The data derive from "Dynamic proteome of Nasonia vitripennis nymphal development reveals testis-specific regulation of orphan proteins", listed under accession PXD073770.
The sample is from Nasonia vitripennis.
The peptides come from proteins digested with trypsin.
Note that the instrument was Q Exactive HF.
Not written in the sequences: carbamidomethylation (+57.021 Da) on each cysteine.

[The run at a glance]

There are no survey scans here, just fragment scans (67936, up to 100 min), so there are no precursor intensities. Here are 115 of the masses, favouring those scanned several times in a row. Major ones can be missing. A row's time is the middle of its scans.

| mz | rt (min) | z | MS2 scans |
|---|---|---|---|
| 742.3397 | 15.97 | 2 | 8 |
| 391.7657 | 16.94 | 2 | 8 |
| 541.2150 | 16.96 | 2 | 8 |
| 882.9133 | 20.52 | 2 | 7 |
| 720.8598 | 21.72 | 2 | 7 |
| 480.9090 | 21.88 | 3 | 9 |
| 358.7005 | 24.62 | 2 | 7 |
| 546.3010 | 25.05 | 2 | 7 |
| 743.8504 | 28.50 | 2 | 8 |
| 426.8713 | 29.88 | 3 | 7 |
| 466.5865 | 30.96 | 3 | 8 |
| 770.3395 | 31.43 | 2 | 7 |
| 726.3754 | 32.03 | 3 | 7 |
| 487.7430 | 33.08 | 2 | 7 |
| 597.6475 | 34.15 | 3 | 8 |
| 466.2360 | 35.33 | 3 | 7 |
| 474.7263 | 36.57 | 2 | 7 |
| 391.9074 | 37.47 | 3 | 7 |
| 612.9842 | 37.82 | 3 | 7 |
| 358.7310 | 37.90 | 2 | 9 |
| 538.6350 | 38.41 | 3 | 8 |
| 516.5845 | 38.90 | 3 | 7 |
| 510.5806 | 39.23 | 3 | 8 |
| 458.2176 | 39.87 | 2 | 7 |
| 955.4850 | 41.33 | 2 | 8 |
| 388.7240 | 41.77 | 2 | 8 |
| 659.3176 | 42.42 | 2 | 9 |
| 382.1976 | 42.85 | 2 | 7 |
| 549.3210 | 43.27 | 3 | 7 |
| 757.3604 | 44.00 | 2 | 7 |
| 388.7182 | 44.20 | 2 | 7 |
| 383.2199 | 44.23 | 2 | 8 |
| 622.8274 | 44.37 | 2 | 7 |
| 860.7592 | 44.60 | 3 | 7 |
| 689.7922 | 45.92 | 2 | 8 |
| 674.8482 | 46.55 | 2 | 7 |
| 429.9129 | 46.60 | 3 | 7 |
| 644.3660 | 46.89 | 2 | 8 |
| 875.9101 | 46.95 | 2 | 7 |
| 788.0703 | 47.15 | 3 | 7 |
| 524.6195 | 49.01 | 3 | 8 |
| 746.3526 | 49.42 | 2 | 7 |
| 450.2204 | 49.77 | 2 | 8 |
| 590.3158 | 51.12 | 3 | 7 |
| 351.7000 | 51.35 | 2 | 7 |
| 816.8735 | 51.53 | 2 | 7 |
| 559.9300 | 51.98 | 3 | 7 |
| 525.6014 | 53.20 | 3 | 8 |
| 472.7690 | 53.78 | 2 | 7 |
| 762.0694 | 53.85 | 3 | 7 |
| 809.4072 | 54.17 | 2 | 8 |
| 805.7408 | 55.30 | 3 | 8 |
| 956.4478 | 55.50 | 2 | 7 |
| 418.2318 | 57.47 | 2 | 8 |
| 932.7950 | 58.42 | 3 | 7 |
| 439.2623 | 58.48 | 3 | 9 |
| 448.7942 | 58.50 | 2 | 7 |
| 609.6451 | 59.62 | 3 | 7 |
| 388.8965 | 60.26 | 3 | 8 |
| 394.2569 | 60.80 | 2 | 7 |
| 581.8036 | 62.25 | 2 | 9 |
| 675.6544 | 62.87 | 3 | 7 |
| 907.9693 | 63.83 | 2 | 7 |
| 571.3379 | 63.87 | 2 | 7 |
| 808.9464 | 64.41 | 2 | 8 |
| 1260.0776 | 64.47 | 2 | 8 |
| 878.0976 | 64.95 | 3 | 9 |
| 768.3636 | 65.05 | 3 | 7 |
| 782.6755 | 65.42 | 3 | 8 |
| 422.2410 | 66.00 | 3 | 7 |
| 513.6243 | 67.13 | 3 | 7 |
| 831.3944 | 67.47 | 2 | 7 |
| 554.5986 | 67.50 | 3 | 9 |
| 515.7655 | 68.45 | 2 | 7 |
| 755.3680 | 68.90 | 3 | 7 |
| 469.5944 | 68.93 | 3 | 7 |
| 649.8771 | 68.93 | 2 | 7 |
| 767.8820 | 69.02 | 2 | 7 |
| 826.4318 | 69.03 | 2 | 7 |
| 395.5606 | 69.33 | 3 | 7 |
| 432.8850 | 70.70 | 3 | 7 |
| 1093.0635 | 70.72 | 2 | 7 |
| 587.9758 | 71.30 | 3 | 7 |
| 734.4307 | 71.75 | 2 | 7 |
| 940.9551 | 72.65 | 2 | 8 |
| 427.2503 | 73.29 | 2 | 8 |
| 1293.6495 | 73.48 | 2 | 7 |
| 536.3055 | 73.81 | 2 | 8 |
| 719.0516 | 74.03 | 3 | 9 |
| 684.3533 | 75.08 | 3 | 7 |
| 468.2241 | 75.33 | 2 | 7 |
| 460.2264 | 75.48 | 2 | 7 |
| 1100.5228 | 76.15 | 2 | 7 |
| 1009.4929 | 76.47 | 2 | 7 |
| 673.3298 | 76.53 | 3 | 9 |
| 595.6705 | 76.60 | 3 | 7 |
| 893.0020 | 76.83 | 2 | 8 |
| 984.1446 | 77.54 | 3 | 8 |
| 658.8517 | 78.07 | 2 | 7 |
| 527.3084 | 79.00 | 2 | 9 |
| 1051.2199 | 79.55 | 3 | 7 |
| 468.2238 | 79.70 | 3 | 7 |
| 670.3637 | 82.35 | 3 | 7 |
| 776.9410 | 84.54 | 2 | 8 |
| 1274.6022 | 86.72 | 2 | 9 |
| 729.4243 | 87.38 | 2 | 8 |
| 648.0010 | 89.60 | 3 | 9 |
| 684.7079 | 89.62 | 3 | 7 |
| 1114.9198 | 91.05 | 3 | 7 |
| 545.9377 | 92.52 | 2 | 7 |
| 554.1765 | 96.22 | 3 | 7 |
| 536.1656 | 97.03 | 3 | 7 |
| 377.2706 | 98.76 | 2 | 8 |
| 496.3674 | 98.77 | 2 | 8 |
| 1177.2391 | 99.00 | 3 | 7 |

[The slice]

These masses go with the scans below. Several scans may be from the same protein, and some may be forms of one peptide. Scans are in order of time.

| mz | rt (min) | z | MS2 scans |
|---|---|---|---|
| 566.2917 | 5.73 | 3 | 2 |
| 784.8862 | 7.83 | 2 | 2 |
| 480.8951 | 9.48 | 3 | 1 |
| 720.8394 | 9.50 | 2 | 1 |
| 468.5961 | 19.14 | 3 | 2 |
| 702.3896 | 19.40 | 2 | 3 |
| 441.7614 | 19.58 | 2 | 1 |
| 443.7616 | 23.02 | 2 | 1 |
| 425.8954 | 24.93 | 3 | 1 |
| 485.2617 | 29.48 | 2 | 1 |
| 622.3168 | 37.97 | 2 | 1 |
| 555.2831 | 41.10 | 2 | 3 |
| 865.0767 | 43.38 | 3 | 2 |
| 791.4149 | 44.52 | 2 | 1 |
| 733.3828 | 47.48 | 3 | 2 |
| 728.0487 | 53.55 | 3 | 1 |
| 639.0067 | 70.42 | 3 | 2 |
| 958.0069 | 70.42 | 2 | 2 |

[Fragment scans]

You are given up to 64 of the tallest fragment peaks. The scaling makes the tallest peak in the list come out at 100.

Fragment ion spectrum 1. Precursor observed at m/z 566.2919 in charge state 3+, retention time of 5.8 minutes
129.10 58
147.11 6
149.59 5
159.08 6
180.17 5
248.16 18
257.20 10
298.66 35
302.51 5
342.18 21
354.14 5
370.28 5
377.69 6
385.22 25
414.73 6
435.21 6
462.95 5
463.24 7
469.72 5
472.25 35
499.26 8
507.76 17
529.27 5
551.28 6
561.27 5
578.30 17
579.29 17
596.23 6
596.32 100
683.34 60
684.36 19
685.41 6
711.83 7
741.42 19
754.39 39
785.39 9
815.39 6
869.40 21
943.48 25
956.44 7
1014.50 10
What each peak is:
147.11 → y1
248.16 → y2
385.22 → y3
499.26 → y4
596.32 → y5
298.66 → y5++
683.34 → y6
342.18 → y6++
754.39 → y7
377.69 → y7++
869.40 → y8
435.21 → y8++
956.44 → y9
257.20 → b2
129.10 → b2++
370.28 → b3
741.42 → b8
414.73 → b9++
943.48 → b10
472.25 → b10++
1014.50 → b11
507.76 → b11++
551.28 → b12++
578.30 → y5-H2O
579.29 → y5-NH3
469.72 → y9-H2O++
711.83 → y15-H2O++
463.24 → b10-H2O++
159.08 → int. AS
Assignment: KKIEGGAGSDASPNHTK (99%)

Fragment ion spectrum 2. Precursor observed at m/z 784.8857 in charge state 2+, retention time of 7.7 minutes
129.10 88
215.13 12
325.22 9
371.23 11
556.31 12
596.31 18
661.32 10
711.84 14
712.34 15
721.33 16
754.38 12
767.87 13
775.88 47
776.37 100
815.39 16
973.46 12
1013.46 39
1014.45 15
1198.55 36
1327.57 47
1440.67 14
Compared with scan 1, the neutral mass is about 128.10 Da lighter. The peaks in common include that scan's y5 and y7. Shifted by that mass: that scan's b10 to 815.39 (b9 here).
What each peak is:
596.31 → y5
754.38 → y7
1013.46 → y10
1198.55 → y13
1440.67 → y15
371.23 → b3
556.31 → b6
815.39 → b9
973.46 → b11
661.32 → b14++
711.84 → b15++
129.10 → y1-H2O
712.34 → y15-NH3++
775.88 → precursor-H2O++
776.37 → precursor-NH3++
Assignment: KIEGGAGSDASPNHTK (99%)

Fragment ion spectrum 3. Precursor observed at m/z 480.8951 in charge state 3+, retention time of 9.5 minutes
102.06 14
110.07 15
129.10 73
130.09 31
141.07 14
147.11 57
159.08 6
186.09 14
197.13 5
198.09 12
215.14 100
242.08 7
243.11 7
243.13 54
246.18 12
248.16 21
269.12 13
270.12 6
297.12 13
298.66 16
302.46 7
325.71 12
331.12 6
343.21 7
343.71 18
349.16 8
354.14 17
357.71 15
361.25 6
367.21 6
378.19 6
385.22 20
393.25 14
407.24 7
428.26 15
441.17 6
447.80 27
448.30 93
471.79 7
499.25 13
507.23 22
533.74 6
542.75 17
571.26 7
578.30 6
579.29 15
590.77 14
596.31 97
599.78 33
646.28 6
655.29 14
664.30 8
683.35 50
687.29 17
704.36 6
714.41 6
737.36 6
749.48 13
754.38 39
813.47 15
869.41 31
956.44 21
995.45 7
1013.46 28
Against scan 2, this peptide measures about 128.09 Da lighter. The peaks in common include that scan's y5, y7 and y10. Shifted by that mass: scan 2's b3 to 243.13 (b2 here), b9 to 687.29 (b8 here).
What each peak is:
147.11 → y1
248.16 → y2
385.22 → y3
499.25 → y4
596.31 → y5
298.66 → y5++
683.35 → y6
754.38 → y7
869.41 → y8
956.44 → y9
1013.46 → y10
507.23 → y10++
542.75 → y11++
571.26 → y12++
599.78 → y13++
664.30 → y14++
243.13 → b2
687.29 → b8
129.10 → y1-H2O
130.09 → y1-NH3
367.21 → y3-H2O
578.30 → y5-H2O
579.29 → y5-NH3
737.36 → y7-NH3
995.45 → y10-H2O
533.74 → y11-H2O++
590.77 → y13-H2O++
655.29 → y14-H2O++
215.14 → a2
141.07 → int. AS-H2O
159.08 → int. AS
186.09 → int. GGA
243.11 → int. GGAG
331.12 → int. AGSD
349.16 → int. PNH
102.06 → immonium E
110.07 → immonium H
Assignment: IEGGAGSDASPNHTK (99%)

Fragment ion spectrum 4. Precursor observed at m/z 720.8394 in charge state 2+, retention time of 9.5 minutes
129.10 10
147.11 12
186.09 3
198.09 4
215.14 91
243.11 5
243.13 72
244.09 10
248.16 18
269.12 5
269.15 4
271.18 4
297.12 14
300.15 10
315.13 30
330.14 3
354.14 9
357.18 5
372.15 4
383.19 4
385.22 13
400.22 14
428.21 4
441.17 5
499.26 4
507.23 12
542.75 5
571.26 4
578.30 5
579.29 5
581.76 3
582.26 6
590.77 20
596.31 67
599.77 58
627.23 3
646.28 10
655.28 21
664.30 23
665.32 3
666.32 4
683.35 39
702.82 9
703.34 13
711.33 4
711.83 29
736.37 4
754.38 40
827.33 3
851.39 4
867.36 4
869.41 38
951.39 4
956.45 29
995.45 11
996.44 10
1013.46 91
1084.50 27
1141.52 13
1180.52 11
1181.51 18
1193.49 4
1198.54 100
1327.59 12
Same neutral mass as scan 3, at another charge and at about the same time. The peaks in common include that scan's y8, y9, y10, y10++, y11++, y12++, y13++ and y14++.
What each peak is:
147.11 → y1
248.16 → y2
385.22 → y3
499.26 → y4
596.31 → y5
683.35 → y6
754.38 → y7
869.41 → y8
956.45 → y9
1013.46 → y10
507.23 → y10++
1084.50 → y11
542.75 → y11++
1141.52 → y12
571.26 → y12++
1198.54 → y13
599.77 → y13++
1327.59 → y14
664.30 → y14++
243.13 → b2
300.15 → b3
357.18 → b4
428.21 → b5
129.10 → y1-H2O
578.30 → y5-H2O
579.29 → y5-NH3
666.32 → y6-NH3
736.37 → y7-H2O
995.45 → y10-H2O
996.44 → y10-NH3
1180.52 → y13-H2O
1181.51 → y13-NH3
590.77 → y13-H2O++
655.28 → y14-H2O++
215.14 → a2
400.22 → a5
711.83 → precursor-H2O++
186.09 → int. GGA
243.11 → int. GGAG
244.09 → int. EGG
315.13 → int. EGGA
Assignment: IEGGAGSDASPNHTK (99%)

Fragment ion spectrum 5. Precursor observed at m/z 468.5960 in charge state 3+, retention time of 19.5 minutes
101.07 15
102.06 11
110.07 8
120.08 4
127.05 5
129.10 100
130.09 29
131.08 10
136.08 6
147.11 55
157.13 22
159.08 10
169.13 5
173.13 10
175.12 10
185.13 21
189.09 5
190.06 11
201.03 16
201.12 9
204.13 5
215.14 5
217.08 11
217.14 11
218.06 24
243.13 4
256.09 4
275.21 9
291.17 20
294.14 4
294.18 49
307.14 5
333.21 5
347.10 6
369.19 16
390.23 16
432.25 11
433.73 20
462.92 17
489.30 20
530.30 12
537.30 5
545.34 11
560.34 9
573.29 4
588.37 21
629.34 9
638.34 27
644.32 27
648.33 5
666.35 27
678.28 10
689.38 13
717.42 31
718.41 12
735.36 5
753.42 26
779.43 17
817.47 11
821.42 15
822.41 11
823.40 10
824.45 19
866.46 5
What each peak is:
147.11 → y1
333.21 → y3
560.34 → y5
689.38 → y6
817.47 → y7
530.30 → y9++
638.34 → y11++
629.34 → b11++
129.10 → y1-H2O
130.09 → y1-NH3
215.14 → y4-NH3++
462.92 → precursor-NH3+++
102.06 → immonium E
Assignment: KSELEKENISVK (99%)
Probably mixed in: GCEVVVSGK (2+, m/z 467.74): y2 204.13, b2 218.06, y3 291.17, b3 347.10, y5 489.30, y6 588.37

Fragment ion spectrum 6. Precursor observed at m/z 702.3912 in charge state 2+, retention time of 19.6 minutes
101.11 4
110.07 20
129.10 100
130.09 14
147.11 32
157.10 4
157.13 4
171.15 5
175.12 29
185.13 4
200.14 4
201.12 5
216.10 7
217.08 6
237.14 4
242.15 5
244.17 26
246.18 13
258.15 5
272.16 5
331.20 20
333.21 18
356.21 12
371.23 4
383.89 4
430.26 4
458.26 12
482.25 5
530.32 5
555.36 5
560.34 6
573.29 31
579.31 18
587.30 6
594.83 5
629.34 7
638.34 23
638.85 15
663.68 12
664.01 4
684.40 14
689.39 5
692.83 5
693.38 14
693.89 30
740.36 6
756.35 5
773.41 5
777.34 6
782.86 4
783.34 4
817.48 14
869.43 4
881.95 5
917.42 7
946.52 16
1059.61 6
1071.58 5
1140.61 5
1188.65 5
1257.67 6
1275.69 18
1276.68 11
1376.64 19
Same neutral mass as scan 5, in a different charge state and at about the same time. Shared peaks include that scan's b11++, y1, y3, y5, y6, y7 and y11++.
What each peak is:
147.11 → y1
246.18 → y2
333.21 → y3
560.34 → y5
689.39 → y6
817.48 → y7
946.52 → y8
1059.61 → y9
1188.65 → y10
594.83 → y10++
1275.69 → y11
638.34 → y11++
458.26 → b4
587.30 → b5
1071.58 → b9
1257.67 → b11
629.34 → b11++
129.10 → y1-H2O
130.09 → y1-NH3
1140.61 → b10-H2O
101.11 → a1
430.26 → a4
693.38 → precursor-H2O++
693.89 → precursor-NH3++
Assignment: KSELEKENISVK (99%)

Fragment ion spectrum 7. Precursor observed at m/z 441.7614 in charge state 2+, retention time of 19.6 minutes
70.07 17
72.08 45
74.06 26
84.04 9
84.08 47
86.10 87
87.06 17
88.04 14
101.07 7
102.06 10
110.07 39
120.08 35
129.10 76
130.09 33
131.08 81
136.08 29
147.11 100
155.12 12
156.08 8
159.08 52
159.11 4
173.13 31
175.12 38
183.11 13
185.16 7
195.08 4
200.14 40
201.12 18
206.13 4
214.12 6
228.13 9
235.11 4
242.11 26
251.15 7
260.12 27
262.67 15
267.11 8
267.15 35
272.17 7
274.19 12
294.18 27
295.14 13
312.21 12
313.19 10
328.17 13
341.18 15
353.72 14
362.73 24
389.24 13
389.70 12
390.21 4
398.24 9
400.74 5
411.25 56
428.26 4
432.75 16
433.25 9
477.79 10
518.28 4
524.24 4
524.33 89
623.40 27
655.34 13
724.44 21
What each peak is:
175.12 → y1
274.19 → y2
411.25 → y3
524.33 → y4
262.67 → y4++
623.40 → y5
312.21 → y5++
724.44 → y6
362.73 → y6++
398.24 → y7++
159.08 → b2
260.12 → b3
353.72 → y6-H2O++
389.24 → y7-H2O++
242.11 → b3-H2O
341.18 → b4-H2O
131.08 → a2
432.75 → precursor-H2O++
433.25 → precursor-NH3++
173.13 → int. TV-CO
183.11 → int. TV-H2O
201.12 → int. TV
251.15 → int. LH
72.08 → immonium V
74.06 → immonium T
86.10 → immonium L/I
110.07 → immonium H
Assignment: SATVLHVR (99%)

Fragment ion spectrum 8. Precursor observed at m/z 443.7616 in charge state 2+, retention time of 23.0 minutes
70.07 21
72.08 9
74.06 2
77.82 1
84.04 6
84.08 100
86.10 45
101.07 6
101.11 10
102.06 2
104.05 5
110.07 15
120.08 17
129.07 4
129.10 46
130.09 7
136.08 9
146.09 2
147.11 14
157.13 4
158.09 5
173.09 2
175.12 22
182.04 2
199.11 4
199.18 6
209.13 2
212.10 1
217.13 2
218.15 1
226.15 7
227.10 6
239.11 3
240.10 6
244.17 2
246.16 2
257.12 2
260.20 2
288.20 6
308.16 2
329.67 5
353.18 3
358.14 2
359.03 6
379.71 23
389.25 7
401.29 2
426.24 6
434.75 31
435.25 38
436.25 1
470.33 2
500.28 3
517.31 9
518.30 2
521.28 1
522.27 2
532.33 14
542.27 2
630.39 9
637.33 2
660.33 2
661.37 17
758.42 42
What each peak is:
175.12 → y1
288.20 → y2
401.29 → y3
532.33 → y4
661.37 → y5
758.42 → y6
379.71 → y6++
226.15 → b2
158.09 → y1-NH3
209.13 → b2-NH3
101.11 → a1
434.75 → precursor-H2O++
435.25 → precursor-NH3++
199.11 → int. PE-CO
227.10 → int. PE
358.14 → int. PEM
70.07 → immonium P
84.04 → immonium E-H2O
84.08 → immonium K-NH3
86.10 → immonium L/I
102.06 → immonium E
104.05 → immonium M
Assignment: KPEMIIR (99%)

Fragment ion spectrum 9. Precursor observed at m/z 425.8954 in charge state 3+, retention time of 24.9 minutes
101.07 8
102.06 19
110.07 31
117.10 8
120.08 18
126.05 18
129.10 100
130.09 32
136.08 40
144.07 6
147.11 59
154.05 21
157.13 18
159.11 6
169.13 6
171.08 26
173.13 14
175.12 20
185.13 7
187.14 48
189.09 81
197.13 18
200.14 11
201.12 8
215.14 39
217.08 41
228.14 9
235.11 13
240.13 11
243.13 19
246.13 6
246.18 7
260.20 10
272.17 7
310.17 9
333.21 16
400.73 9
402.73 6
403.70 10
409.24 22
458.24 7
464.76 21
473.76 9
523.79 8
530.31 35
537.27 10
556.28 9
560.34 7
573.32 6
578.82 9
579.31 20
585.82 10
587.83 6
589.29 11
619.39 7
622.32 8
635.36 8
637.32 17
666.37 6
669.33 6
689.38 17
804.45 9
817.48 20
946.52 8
Relative to scan 5, this peptide measures about 128.10 Da lighter. The peaks in common include that scan's y1, y3, y5, y6, y7 and y9++.
What each peak is:
147.11 → y1
246.18 → y2
333.21 → y3
560.34 → y5
689.38 → y6
817.48 → y7
409.24 → y7++
946.52 → y8
473.76 → y8++
530.31 → y9++
217.08 → b2
129.10 → y1-H2O
130.09 → y1-NH3
215.14 → y4-NH3++
400.73 → y7-NH3++
464.76 → y8-H2O++
585.82 → y10-H2O++
556.28 → b10-H2O++
189.09 → a2
102.06 → immonium E
Assignment: SELEKENISVK (90%)

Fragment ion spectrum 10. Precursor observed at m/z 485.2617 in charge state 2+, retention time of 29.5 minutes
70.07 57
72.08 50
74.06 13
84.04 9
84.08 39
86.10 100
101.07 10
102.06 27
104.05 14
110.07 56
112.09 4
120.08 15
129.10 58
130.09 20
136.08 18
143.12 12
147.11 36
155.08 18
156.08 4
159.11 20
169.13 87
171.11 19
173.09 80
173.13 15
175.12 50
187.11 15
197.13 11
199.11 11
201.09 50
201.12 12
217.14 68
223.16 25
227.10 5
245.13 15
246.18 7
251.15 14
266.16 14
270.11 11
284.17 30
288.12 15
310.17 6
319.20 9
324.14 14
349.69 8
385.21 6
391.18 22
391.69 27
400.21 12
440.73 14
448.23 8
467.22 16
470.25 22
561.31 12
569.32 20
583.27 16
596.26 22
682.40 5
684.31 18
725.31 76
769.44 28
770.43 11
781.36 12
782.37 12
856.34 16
What each peak is:
147.11 → y1
284.17 → y2
470.25 → y3
569.32 → y4
682.40 → y5
769.44 → y6
201.09 → b2
288.12 → b3
129.10 → y1-H2O
130.09 → y1-NH3
266.16 → y2-H2O
440.73 → y7-H2O++
270.11 → b3-H2O
173.09 → a2
72.08 → immonium V
84.04 → immonium E-H2O
84.08 → immonium K-NH3
86.10 → immonium L/I
102.06 → immonium E
110.07 → immonium H
Assignment: AESLVWHK (99%)
Probably mixed in: LMEEYER (2+, m/z 485.22): y1 175.12, b2 245.13, y3 467.22, y4 596.26, y5 725.31, y6 856.34

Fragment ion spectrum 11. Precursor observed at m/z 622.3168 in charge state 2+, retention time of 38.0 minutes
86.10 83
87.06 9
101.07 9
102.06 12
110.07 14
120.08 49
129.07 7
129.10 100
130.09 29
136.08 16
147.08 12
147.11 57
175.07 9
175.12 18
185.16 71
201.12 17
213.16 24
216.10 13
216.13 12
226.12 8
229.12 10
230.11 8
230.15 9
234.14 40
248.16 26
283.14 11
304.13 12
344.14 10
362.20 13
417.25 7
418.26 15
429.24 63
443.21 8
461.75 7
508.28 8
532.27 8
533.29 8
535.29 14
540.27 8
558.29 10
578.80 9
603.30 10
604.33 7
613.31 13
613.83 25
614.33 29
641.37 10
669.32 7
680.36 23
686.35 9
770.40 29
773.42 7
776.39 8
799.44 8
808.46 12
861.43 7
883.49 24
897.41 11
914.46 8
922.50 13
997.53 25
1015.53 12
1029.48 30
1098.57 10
What each peak is:
147.11 → y1
234.14 → y2
418.26 → y4
533.29 → y5
680.36 → y6
808.46 → y7
922.50 → y8
461.75 → y8++
535.29 → y9++
578.80 → y10++
175.07 → b2
897.41 → b8
129.10 → y1-H2O
130.09 → y1-NH3
216.13 → y2-H2O
304.13 → b3-H2O
147.08 → a2
613.31 → precursor-H2O++
86.10 → immonium L/I
87.06 → immonium N
120.08 → immonium F
Assignment: SSFNKFDALSK (99%)

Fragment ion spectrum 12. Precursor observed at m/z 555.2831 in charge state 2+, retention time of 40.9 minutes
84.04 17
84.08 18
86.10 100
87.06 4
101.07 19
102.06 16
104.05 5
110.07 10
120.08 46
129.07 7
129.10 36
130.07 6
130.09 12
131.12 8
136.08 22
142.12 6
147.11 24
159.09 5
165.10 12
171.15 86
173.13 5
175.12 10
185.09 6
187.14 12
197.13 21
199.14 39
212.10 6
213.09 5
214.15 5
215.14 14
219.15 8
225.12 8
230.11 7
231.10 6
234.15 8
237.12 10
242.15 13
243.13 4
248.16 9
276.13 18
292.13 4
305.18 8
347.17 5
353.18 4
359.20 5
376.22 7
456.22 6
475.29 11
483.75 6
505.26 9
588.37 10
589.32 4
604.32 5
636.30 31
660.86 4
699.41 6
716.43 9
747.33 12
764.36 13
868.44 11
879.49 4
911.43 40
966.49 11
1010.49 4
What each peak is:
147.11 → y1
248.16 → y2
376.22 → y3
505.26 → y4
636.30 → y5
764.36 → y6
911.43 → y7
456.22 → y7++
1010.49 → y8
199.14 → b2
129.10 → y1-H2O
130.09 → y1-NH3
359.20 → y3-NH3
747.33 → y6-NH3
171.15 → a2
84.04 → immonium E-H2O
84.08 → immonium K-NH3
101.07 → immonium Q
102.06 → immonium E
104.05 → immonium M
120.08 → immonium F
Assignment: VVFQMEQTK (90%)
Probably mixed in: GATYQIGISAK (2+, m/z 554.81): b2 129.07, b3 230.11, y3 305.18, y5 475.29, y6 588.37, y7 716.43, y8 879.49

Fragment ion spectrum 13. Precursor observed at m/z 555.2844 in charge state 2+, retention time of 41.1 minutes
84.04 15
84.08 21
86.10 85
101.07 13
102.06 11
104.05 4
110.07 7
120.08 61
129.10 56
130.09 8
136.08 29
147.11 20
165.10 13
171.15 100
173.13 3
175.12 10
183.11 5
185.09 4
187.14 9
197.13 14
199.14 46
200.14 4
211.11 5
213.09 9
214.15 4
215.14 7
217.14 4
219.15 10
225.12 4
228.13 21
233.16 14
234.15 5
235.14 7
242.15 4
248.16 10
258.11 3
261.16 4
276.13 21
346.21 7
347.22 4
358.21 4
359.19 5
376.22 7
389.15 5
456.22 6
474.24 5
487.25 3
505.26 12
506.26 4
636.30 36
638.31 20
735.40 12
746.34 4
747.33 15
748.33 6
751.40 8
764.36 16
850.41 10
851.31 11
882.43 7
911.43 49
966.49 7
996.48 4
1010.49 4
Same precursor as scan 12 and at about the same time. Recurring here: scan 12's y2, y3, y4, y5, y6, y7, y7++ and y8.
What each peak is:
147.11 → y1
248.16 → y2
376.22 → y3
505.26 → y4
636.30 → y5
764.36 → y6
911.43 → y7
456.22 → y7++
1010.49 → y8
199.14 → b2
346.21 → b3
129.10 → y1-H2O
130.09 → y1-NH3
358.21 → y3-H2O
487.25 → y4-H2O
746.34 → y6-H2O
747.33 → y6-NH3
171.15 → a2
258.11 → int. EQ
276.13 → int. FQ
389.15 → int. QME
84.04 → immonium E-H2O
84.08 → immonium K-NH3
101.07 → immonium Q
102.06 → immonium E
104.05 → immonium M
120.08 → immonium F
Assignment: VVFQMEQTK (99%)

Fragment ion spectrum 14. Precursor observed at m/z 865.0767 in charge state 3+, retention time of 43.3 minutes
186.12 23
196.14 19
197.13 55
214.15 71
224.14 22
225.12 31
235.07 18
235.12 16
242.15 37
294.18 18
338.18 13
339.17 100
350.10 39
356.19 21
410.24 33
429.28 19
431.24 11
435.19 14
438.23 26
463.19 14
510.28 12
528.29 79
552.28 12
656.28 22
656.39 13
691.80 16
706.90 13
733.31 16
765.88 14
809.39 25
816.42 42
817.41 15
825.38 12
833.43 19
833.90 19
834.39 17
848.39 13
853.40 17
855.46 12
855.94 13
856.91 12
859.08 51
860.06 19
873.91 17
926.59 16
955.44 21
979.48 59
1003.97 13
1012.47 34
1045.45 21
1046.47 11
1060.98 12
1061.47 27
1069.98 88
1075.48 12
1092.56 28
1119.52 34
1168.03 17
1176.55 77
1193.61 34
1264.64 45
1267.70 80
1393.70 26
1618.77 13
What each peak is:
294.18 → y2
431.24 → y3
528.29 → y4
656.39 → y5
816.42 → y6
979.48 → y7
1092.56 → y8
1193.61 → y9
1264.64 → y10
1393.70 → y11
765.88 → y12++
809.39 → y13++
873.91 → y14++
955.44 → y15++
1012.47 → y16++
1069.98 → y17++
1119.52 → y18++
1176.55 → y19++
242.15 → b2
356.19 → b3
510.28 → y4-H2O
1060.98 → y17-H2O++
1061.47 → y17-NH3++
1168.03 → y19-NH3++
224.14 → b2-H2O
225.12 → b2-NH3
338.18 → b3-H2O
339.17 → b3-NH3
438.23 → b4-NH3
552.28 → b5-H2O
1045.45 → b9-H2O
656.28 → b11-H2O++
691.80 → b12-H2O++
214.15 → a2
859.08 → precursor-H2O+++
235.12 → int. PH
Assignment: QLNVDNYESHEATLYCKPHFK (99%)

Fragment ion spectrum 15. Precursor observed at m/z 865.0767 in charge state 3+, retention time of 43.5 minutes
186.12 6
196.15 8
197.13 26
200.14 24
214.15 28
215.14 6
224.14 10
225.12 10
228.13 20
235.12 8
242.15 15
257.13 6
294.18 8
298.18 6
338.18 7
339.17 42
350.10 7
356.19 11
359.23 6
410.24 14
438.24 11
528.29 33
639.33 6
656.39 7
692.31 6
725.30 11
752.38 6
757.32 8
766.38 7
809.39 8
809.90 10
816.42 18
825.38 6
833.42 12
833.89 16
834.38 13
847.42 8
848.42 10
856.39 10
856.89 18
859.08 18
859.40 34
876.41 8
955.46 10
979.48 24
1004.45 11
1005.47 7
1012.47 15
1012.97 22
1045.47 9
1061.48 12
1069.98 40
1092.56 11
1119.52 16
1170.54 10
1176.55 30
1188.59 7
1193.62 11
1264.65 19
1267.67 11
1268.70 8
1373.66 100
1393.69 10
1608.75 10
The same precursor as scan 14 and at about the same time. Shared peaks include that scan's y10, y11, y13++, y15++, y16++, y17++, y18++ and y19++.
What each peak is:
294.18 → y2
528.29 → y4
656.39 → y5
816.42 → y6
979.48 → y7
1092.56 → y8
1193.62 → y9
1264.65 → y10
1393.69 → y11
809.39 → y13++
955.46 → y15++
1012.47 → y16++
1069.98 → y17++
1119.52 → y18++
1176.55 → y19++
242.15 → b2
356.19 → b3
1061.48 → y17-NH3++
224.14 → b2-H2O
225.12 → b2-NH3
338.18 → b3-H2O
339.17 → b3-NH3
438.24 → b4-NH3
1045.47 → b9-H2O
214.15 → a2
859.08 → precursor-H2O+++
859.40 → precursor-NH3+++
197.13 → int. TL-H2O
200.14 → int. LN-CO
215.14 → int. TL
228.13 → int. LN
235.12 → int. PH
809.90 → y13++ M+1
1012.97 → y16++ M+1
Assignment: QLNVDNYESHEATLYCKPHFK (99%)

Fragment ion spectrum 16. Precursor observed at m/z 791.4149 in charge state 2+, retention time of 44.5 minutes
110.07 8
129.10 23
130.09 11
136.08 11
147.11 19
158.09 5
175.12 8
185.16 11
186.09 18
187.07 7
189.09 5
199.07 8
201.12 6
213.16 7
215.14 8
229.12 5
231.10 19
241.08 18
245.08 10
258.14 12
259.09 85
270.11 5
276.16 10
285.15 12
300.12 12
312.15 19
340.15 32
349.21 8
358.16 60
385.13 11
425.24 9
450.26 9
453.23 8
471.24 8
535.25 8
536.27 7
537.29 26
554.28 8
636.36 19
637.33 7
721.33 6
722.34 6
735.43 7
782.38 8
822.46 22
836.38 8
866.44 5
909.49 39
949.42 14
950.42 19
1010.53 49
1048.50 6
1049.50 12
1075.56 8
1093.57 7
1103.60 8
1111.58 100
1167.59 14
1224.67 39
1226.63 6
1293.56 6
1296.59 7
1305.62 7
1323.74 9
What each peak is:
147.11 → y1
349.21 → y3
450.26 → y4
537.29 → y5
636.36 → y6
735.43 → y7
822.46 → y8
909.49 → y9
1010.53 → y10
1111.58 → y11
1224.67 → y12
1323.74 → y13
259.09 → b2
358.16 → b3
471.24 → b4
129.10 → y1-H2O
130.09 → y1-NH3
1093.57 → y11-H2O
241.08 → b2-H2O
340.15 → b3-H2O
453.23 → b4-H2O
554.28 → b5-H2O
231.10 → a2
185.16 → int. VI-CO
189.09 → int. TS
201.12 → int. EV-CO
213.16 → int. VI
215.14 → int. IT
229.12 → int. EV
Assignment: EEVITTSSVVSTTTK (99%)

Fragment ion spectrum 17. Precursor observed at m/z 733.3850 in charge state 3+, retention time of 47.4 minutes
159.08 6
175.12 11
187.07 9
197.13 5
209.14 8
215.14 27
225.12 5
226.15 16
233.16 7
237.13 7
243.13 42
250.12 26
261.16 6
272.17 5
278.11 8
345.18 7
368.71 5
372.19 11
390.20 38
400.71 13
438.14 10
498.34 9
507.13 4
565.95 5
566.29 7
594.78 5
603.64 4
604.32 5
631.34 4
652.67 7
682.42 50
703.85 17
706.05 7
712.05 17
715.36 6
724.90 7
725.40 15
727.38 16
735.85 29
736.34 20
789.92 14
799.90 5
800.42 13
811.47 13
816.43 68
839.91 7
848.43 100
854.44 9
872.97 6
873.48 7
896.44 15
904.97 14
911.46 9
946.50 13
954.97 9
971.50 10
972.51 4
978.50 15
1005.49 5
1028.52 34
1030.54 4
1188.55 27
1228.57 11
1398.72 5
What each peak is:
175.12 → y1
272.17 → y2
800.42 → y6
400.71 → y6++
735.85 → y12++
799.90 → y13++
848.43 → y14++
904.97 → y15++
603.64 → y15+++
978.50 → y16++
652.67 → y16+++
243.13 → b2
390.20 → b3
1398.72 → b12
368.71 → y6-CH4SO++
703.85 → y12-CH4SO++
816.43 → y14-CH4SO++
839.91 → y14-NH3++
872.97 → y15-CH4SO++
946.50 → y16-CH4SO++
225.12 → b2-H2O
372.19 → b3-H2O
954.97 → b16-H2O++
215.14 → a2
712.05 → precursor-CH4SO+++
727.38 → precursor-H2O+++
197.13 → int. PV
226.15 → int. PK
233.16 → int. LF-CO
261.16 → int. LF
Assignment: ELFLPKPVEETDQPM[Oxidation]RPR (90%)
Probably mixed in: NYCGCEPSPLLR (2+, m/z 733.33): b2 278.11, b3 438.14, y4 498.34, y6 682.42, y7 811.47, y8 971.50, y9 1028.52, y10 1188.55

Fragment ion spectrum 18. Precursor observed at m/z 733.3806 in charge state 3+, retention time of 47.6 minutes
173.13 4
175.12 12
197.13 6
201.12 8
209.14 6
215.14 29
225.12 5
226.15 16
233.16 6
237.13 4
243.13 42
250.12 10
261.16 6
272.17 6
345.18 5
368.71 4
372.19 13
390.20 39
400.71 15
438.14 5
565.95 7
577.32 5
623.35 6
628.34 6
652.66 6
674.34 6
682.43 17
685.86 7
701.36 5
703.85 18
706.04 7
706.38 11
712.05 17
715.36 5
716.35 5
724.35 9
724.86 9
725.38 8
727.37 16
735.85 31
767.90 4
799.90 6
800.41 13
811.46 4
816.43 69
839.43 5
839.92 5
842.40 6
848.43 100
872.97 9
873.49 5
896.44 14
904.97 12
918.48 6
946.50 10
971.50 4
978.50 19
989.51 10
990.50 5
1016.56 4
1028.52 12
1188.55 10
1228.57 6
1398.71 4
Same precursor as scan 17 and at about the same time. Shared peaks include that scan's y2, y6, y6++, y12++, y13++, y14++, y15++ and y16++.
What each peak is:
175.12 → y1
272.17 → y2
800.41 → y6
400.71 → y6++
735.85 → y12++
799.90 → y13++
848.43 → y14++
904.97 → y15++
978.50 → y16++
243.13 → b2
390.20 → b3
1398.71 → b12
368.71 → y6-CH4SO++
703.85 → y12-CH4SO++
767.90 → y13-CH4SO++
816.43 → y14-CH4SO++
839.43 → y14-H2O++
839.92 → y14-NH3++
872.97 → y15-CH4SO++
946.50 → y16-CH4SO++
225.12 → b2-H2O
372.19 → b3-H2O
215.14 → a2
712.05 → precursor-CH4SO+++
727.37 → precursor-H2O+++
197.13 → int. PV
226.15 → int. PK
233.16 → int. LF-CO
261.16 → int. LF
Assignment: ELFLPKPVEETDQPM[Oxidation]RPR (90%)
Probably mixed in: NYCGCEPSPLLR (2+, m/z 733.33): b3 438.14, y8 971.50, y9 1028.52, y10 1188.55

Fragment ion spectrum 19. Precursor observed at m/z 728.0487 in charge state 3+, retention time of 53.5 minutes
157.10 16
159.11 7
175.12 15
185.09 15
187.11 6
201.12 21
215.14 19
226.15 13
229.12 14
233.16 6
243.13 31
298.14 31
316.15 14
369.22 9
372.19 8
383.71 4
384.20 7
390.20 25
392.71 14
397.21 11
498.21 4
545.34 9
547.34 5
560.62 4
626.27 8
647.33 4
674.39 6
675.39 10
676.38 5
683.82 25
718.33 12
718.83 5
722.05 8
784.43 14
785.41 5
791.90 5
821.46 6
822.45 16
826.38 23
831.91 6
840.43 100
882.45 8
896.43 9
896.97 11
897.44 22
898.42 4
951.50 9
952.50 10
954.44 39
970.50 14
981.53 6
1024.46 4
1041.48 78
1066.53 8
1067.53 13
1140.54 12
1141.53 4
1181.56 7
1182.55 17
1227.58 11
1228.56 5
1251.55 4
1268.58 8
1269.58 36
Relative to scan 18, this peptide measures about 16.00 Da lighter. The peaks in common include that scan's b2, b3 and y1. Shifted by that mass, divided by the ion's charge: scan 18's y6 to 784.43, y6++ to 392.71, y13++ to 791.90, y14++ to 840.43, y15++ to 896.97.
What each peak is:
175.12 → y1
784.43 → y6
392.71 → y6++
791.90 → y13++
840.43 → y14++
896.97 → y15++
970.50 → y16++
243.13 → b2
390.20 → b3
831.91 → y14-NH3++
372.19 → b3-H2O
215.14 → a2
Assignment: ELFLPKPVEETDQPMRPR (90%)
Probably mixed in: DLSVSGAVTQCYR (2+, m/z 728.35): b2 229.12, b3 316.15, y4 626.27, y6 826.38, y8 954.44, y9 1041.48, y10 1140.54, y11 1227.58

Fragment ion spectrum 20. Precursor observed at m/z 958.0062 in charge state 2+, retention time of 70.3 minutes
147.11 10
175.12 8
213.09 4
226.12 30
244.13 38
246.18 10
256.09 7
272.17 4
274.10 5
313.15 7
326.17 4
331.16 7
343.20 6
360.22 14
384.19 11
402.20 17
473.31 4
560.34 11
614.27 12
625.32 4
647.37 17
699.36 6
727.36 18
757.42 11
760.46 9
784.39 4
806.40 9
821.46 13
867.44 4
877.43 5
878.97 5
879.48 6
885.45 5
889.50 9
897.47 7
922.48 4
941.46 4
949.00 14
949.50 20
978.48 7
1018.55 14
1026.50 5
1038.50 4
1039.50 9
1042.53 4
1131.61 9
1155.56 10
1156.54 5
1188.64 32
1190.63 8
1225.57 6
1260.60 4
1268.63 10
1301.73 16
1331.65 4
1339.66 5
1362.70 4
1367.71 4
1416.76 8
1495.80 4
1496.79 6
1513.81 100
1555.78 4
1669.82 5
What each peak is:
147.11 → y1
246.18 → y2
360.22 → y3
473.31 → y4
560.34 → y5
647.37 → y6
760.46 → y7
889.50 → y8
1018.55 → y9
1131.61 → y10
1188.64 → y11
1301.73 → y12
1416.76 → y13
1513.81 → y14
821.46 → y15++
878.97 → y16++
922.48 → y17++
274.10 → b3
402.20 → b4
614.27 → b6
727.36 → b7
897.47 → b9
1026.50 → b10
1155.56 → b11
1268.63 → b12
1555.78 → b15
1669.82 → b16
343.20 → y3-NH3
1495.80 → y14-H2O
1496.79 → y14-NH3
256.09 → b3-H2O
384.19 → b4-H2O
699.36 → a7
949.00 → precursor-H2O++
949.50 → precursor-NH3++
213.09 → int. PD
244.13 → int. DK
313.15 → int. SDK-H2O
326.17 → int. PDL
331.16 → int. SDK
625.32 → int. PDLGLE
Assignment: ASDKPDLGLEELSSLNVK (99%)

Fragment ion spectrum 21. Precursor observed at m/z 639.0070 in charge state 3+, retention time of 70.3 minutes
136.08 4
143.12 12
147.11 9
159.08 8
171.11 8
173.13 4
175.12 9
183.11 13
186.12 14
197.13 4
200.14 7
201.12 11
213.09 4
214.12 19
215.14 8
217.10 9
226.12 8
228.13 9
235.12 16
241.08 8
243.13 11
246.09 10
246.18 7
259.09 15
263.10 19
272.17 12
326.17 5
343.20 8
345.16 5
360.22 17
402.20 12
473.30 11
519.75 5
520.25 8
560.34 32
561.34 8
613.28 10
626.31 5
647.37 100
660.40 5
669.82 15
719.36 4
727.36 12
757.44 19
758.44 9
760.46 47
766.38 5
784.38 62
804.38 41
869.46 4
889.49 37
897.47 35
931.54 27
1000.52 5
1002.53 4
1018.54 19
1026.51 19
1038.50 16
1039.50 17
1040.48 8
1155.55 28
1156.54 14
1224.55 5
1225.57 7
Same neutral mass as scan 20, in a different charge state and at about the same time. Recurring here: scan 20's y2, y3, y4, y5, y6, y7, y8 and y9.
What each peak is:
147.11 → y1
246.18 → y2
360.22 → y3
473.30 → y4
560.34 → y5
647.37 → y6
760.46 → y7
889.49 → y8
1018.54 → y9
159.08 → b2
402.20 → b4
727.36 → b7
784.38 → b8
897.47 → b9
1026.51 → b10
1155.55 → b11
343.20 → y3-NH3
1000.52 → y9-H2O
766.38 → b8-H2O
626.31 → b12-NH3++
669.82 → b13-NH3++
143.12 → int. LG-CO
171.11 → int. LG
173.13 → int. LS-CO
183.11 → int. LS-H2O
186.12 → int. NV-CO
200.14 → int. LN-CO
201.12 → int. LS
213.09 → int. PD
214.12 → int. NV
215.14 → int. LE-CO
228.13 → int. LN
241.08 → int. EE-H2O
243.13 → int. LE
259.09 → int. EE
326.17 → int. PDL
Assignment: ASDKPDLGLEELSSLNVK (99%)

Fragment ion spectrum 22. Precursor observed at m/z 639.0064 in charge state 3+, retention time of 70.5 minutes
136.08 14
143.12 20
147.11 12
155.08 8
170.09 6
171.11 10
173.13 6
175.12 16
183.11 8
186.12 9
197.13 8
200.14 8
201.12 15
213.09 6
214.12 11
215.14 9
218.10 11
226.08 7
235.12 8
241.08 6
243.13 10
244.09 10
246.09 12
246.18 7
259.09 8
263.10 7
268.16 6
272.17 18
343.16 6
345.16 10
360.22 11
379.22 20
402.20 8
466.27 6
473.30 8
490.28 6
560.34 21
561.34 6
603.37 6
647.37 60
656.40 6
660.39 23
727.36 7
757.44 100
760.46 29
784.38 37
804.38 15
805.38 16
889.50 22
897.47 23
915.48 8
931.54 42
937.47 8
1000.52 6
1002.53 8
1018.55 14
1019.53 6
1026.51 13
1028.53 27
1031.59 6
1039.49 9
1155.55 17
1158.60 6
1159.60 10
The same neutral mass as scan 20, at another charge and at about the same time. Shared peaks include that scan's y2, y3, y4, y5, y6, y7, y8 and y9.
What each peak is:
147.11 → y1
246.18 → y2
360.22 → y3
473.30 → y4
560.34 → y5
647.37 → y6
760.46 → y7
889.50 → y8
1018.55 → y9
402.20 → b4
727.36 → b7
784.38 → b8
897.47 → b9
1026.51 → b10
1155.55 → b11
1000.52 → y9-H2O
Assignment: ASDKPDLGLEELSSLNVK (99%)

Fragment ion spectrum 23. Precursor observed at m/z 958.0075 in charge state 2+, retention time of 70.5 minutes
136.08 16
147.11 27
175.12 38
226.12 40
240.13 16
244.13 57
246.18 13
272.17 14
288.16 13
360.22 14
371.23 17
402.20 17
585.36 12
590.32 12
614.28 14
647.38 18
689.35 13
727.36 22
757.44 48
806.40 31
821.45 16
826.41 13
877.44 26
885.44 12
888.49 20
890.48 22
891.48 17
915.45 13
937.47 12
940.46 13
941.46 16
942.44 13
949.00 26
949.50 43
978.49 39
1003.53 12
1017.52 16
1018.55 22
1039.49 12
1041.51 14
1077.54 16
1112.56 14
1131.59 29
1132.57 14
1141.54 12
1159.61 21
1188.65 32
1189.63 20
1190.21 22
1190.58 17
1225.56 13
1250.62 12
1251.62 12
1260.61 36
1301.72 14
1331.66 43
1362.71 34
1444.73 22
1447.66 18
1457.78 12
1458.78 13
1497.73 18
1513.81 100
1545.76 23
Same neutral mass as scan 21, in a different charge state and at about the same time. The peaks in common include that scan's b4, b7, y1, y2, y3, y6 and y9.
What each peak is:
147.11 → y1
246.18 → y2
360.22 → y3
647.38 → y6
1018.55 → y9
1188.65 → y11
1513.81 → y14
821.45 → y15++
402.20 → b4
614.28 → b6
727.36 → b7
1250.62 → b12-H2O
1251.62 → b12-NH3
826.41 → b16-H2O++
949.00 → precursor-H2O++
949.50 → precursor-NH3++
288.16 → int. LSS
Assignment: ASDKPDLGLEELSSLNVK (99%)

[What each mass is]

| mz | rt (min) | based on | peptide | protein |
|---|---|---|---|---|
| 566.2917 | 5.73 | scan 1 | KKIEGGAGSDASPNHTK | LIM zinc-binding domain-containing protein (A0A7M7QIR6) |
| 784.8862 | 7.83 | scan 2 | KIEGGAGSDASPNHTK | LIM zinc-binding domain-containing protein (A0A7M7QIR6) |
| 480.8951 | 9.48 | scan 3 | IEGGAGSDASPNHTK | LIM zinc-binding domain-containing protein (A0A7M7QIR6) |
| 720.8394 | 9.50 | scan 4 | IEGGAGSDASPNHTK | LIM zinc-binding domain-containing protein (A0A7M7QIR6) |
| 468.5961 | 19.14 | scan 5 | KSELEKENISVK | LIM zinc-binding domain-containing protein (A0A7M7QIR6) |
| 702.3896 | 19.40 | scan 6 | KSELEKENISVK | LIM zinc-binding domain-containing protein (A0A7M7QIR6) |
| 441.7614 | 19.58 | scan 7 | SATVLHVR | LIM zinc-binding domain-containing protein (A0A7M7QIR6) |
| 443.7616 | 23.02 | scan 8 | KPEMIIR | LIM zinc-binding domain-containing protein (A0A7M7QIR6) |
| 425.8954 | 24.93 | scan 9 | SELEKENISVK | LIM zinc-binding domain-containing protein (A0A7M7QIR6) |
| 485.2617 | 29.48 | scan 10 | AESLVWHK | LIM zinc-binding domain-containing protein (A0A7M7QIR6) |
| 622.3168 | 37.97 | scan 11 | SSFNKFDALSK | LIM zinc-binding domain-containing protein (A0A7M7QIR6) |
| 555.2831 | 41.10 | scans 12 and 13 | VVFQMEQTK | LIM zinc-binding domain-containing protein (A0A7M7QIR6) |
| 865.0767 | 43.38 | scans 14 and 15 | QLNVDNYESHEATLYCKPHFK | LIM zinc-binding domain-containing protein (A0A7M7QIR6) |
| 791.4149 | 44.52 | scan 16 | EEVITTSSVVSTTTK | LIM zinc-binding domain-containing protein (A0A7M7QIR6) |
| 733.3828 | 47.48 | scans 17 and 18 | ELFLPKPVEETDQPM[Oxidation]RPR | LIM zinc-binding domain-containing protein (A0A7M7QIR6) |
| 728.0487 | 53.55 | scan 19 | ELFLPKPVEETDQPMRPR | LIM zinc-binding domain-containing protein (A0A7M7QIR6) |
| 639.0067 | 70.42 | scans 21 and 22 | ASDKPDLGLEELSSLNVK | LIM zinc-binding domain-containing protein (A0A7M7QIR6) |
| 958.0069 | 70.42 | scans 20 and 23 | ASDKPDLGLEELSSLNVK | LIM zinc-binding domain-containing protein (A0A7M7QIR6) |

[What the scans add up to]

- Scans 1, 2, 3, 4, 5, 6, 7, 8, 9, 10, 11, 12, 13, 14, 15, 16, 17, 18, 19, 20, 21, 22 and 23: 14 peptides of LIM zinc-binding domain-containing protein (A0A7M7QIR6). These scans cover residues 523-537, 540-556, 565-576, 756-766, 768-775, 805-821, 832-877 and 891-908 of its 1511 residues.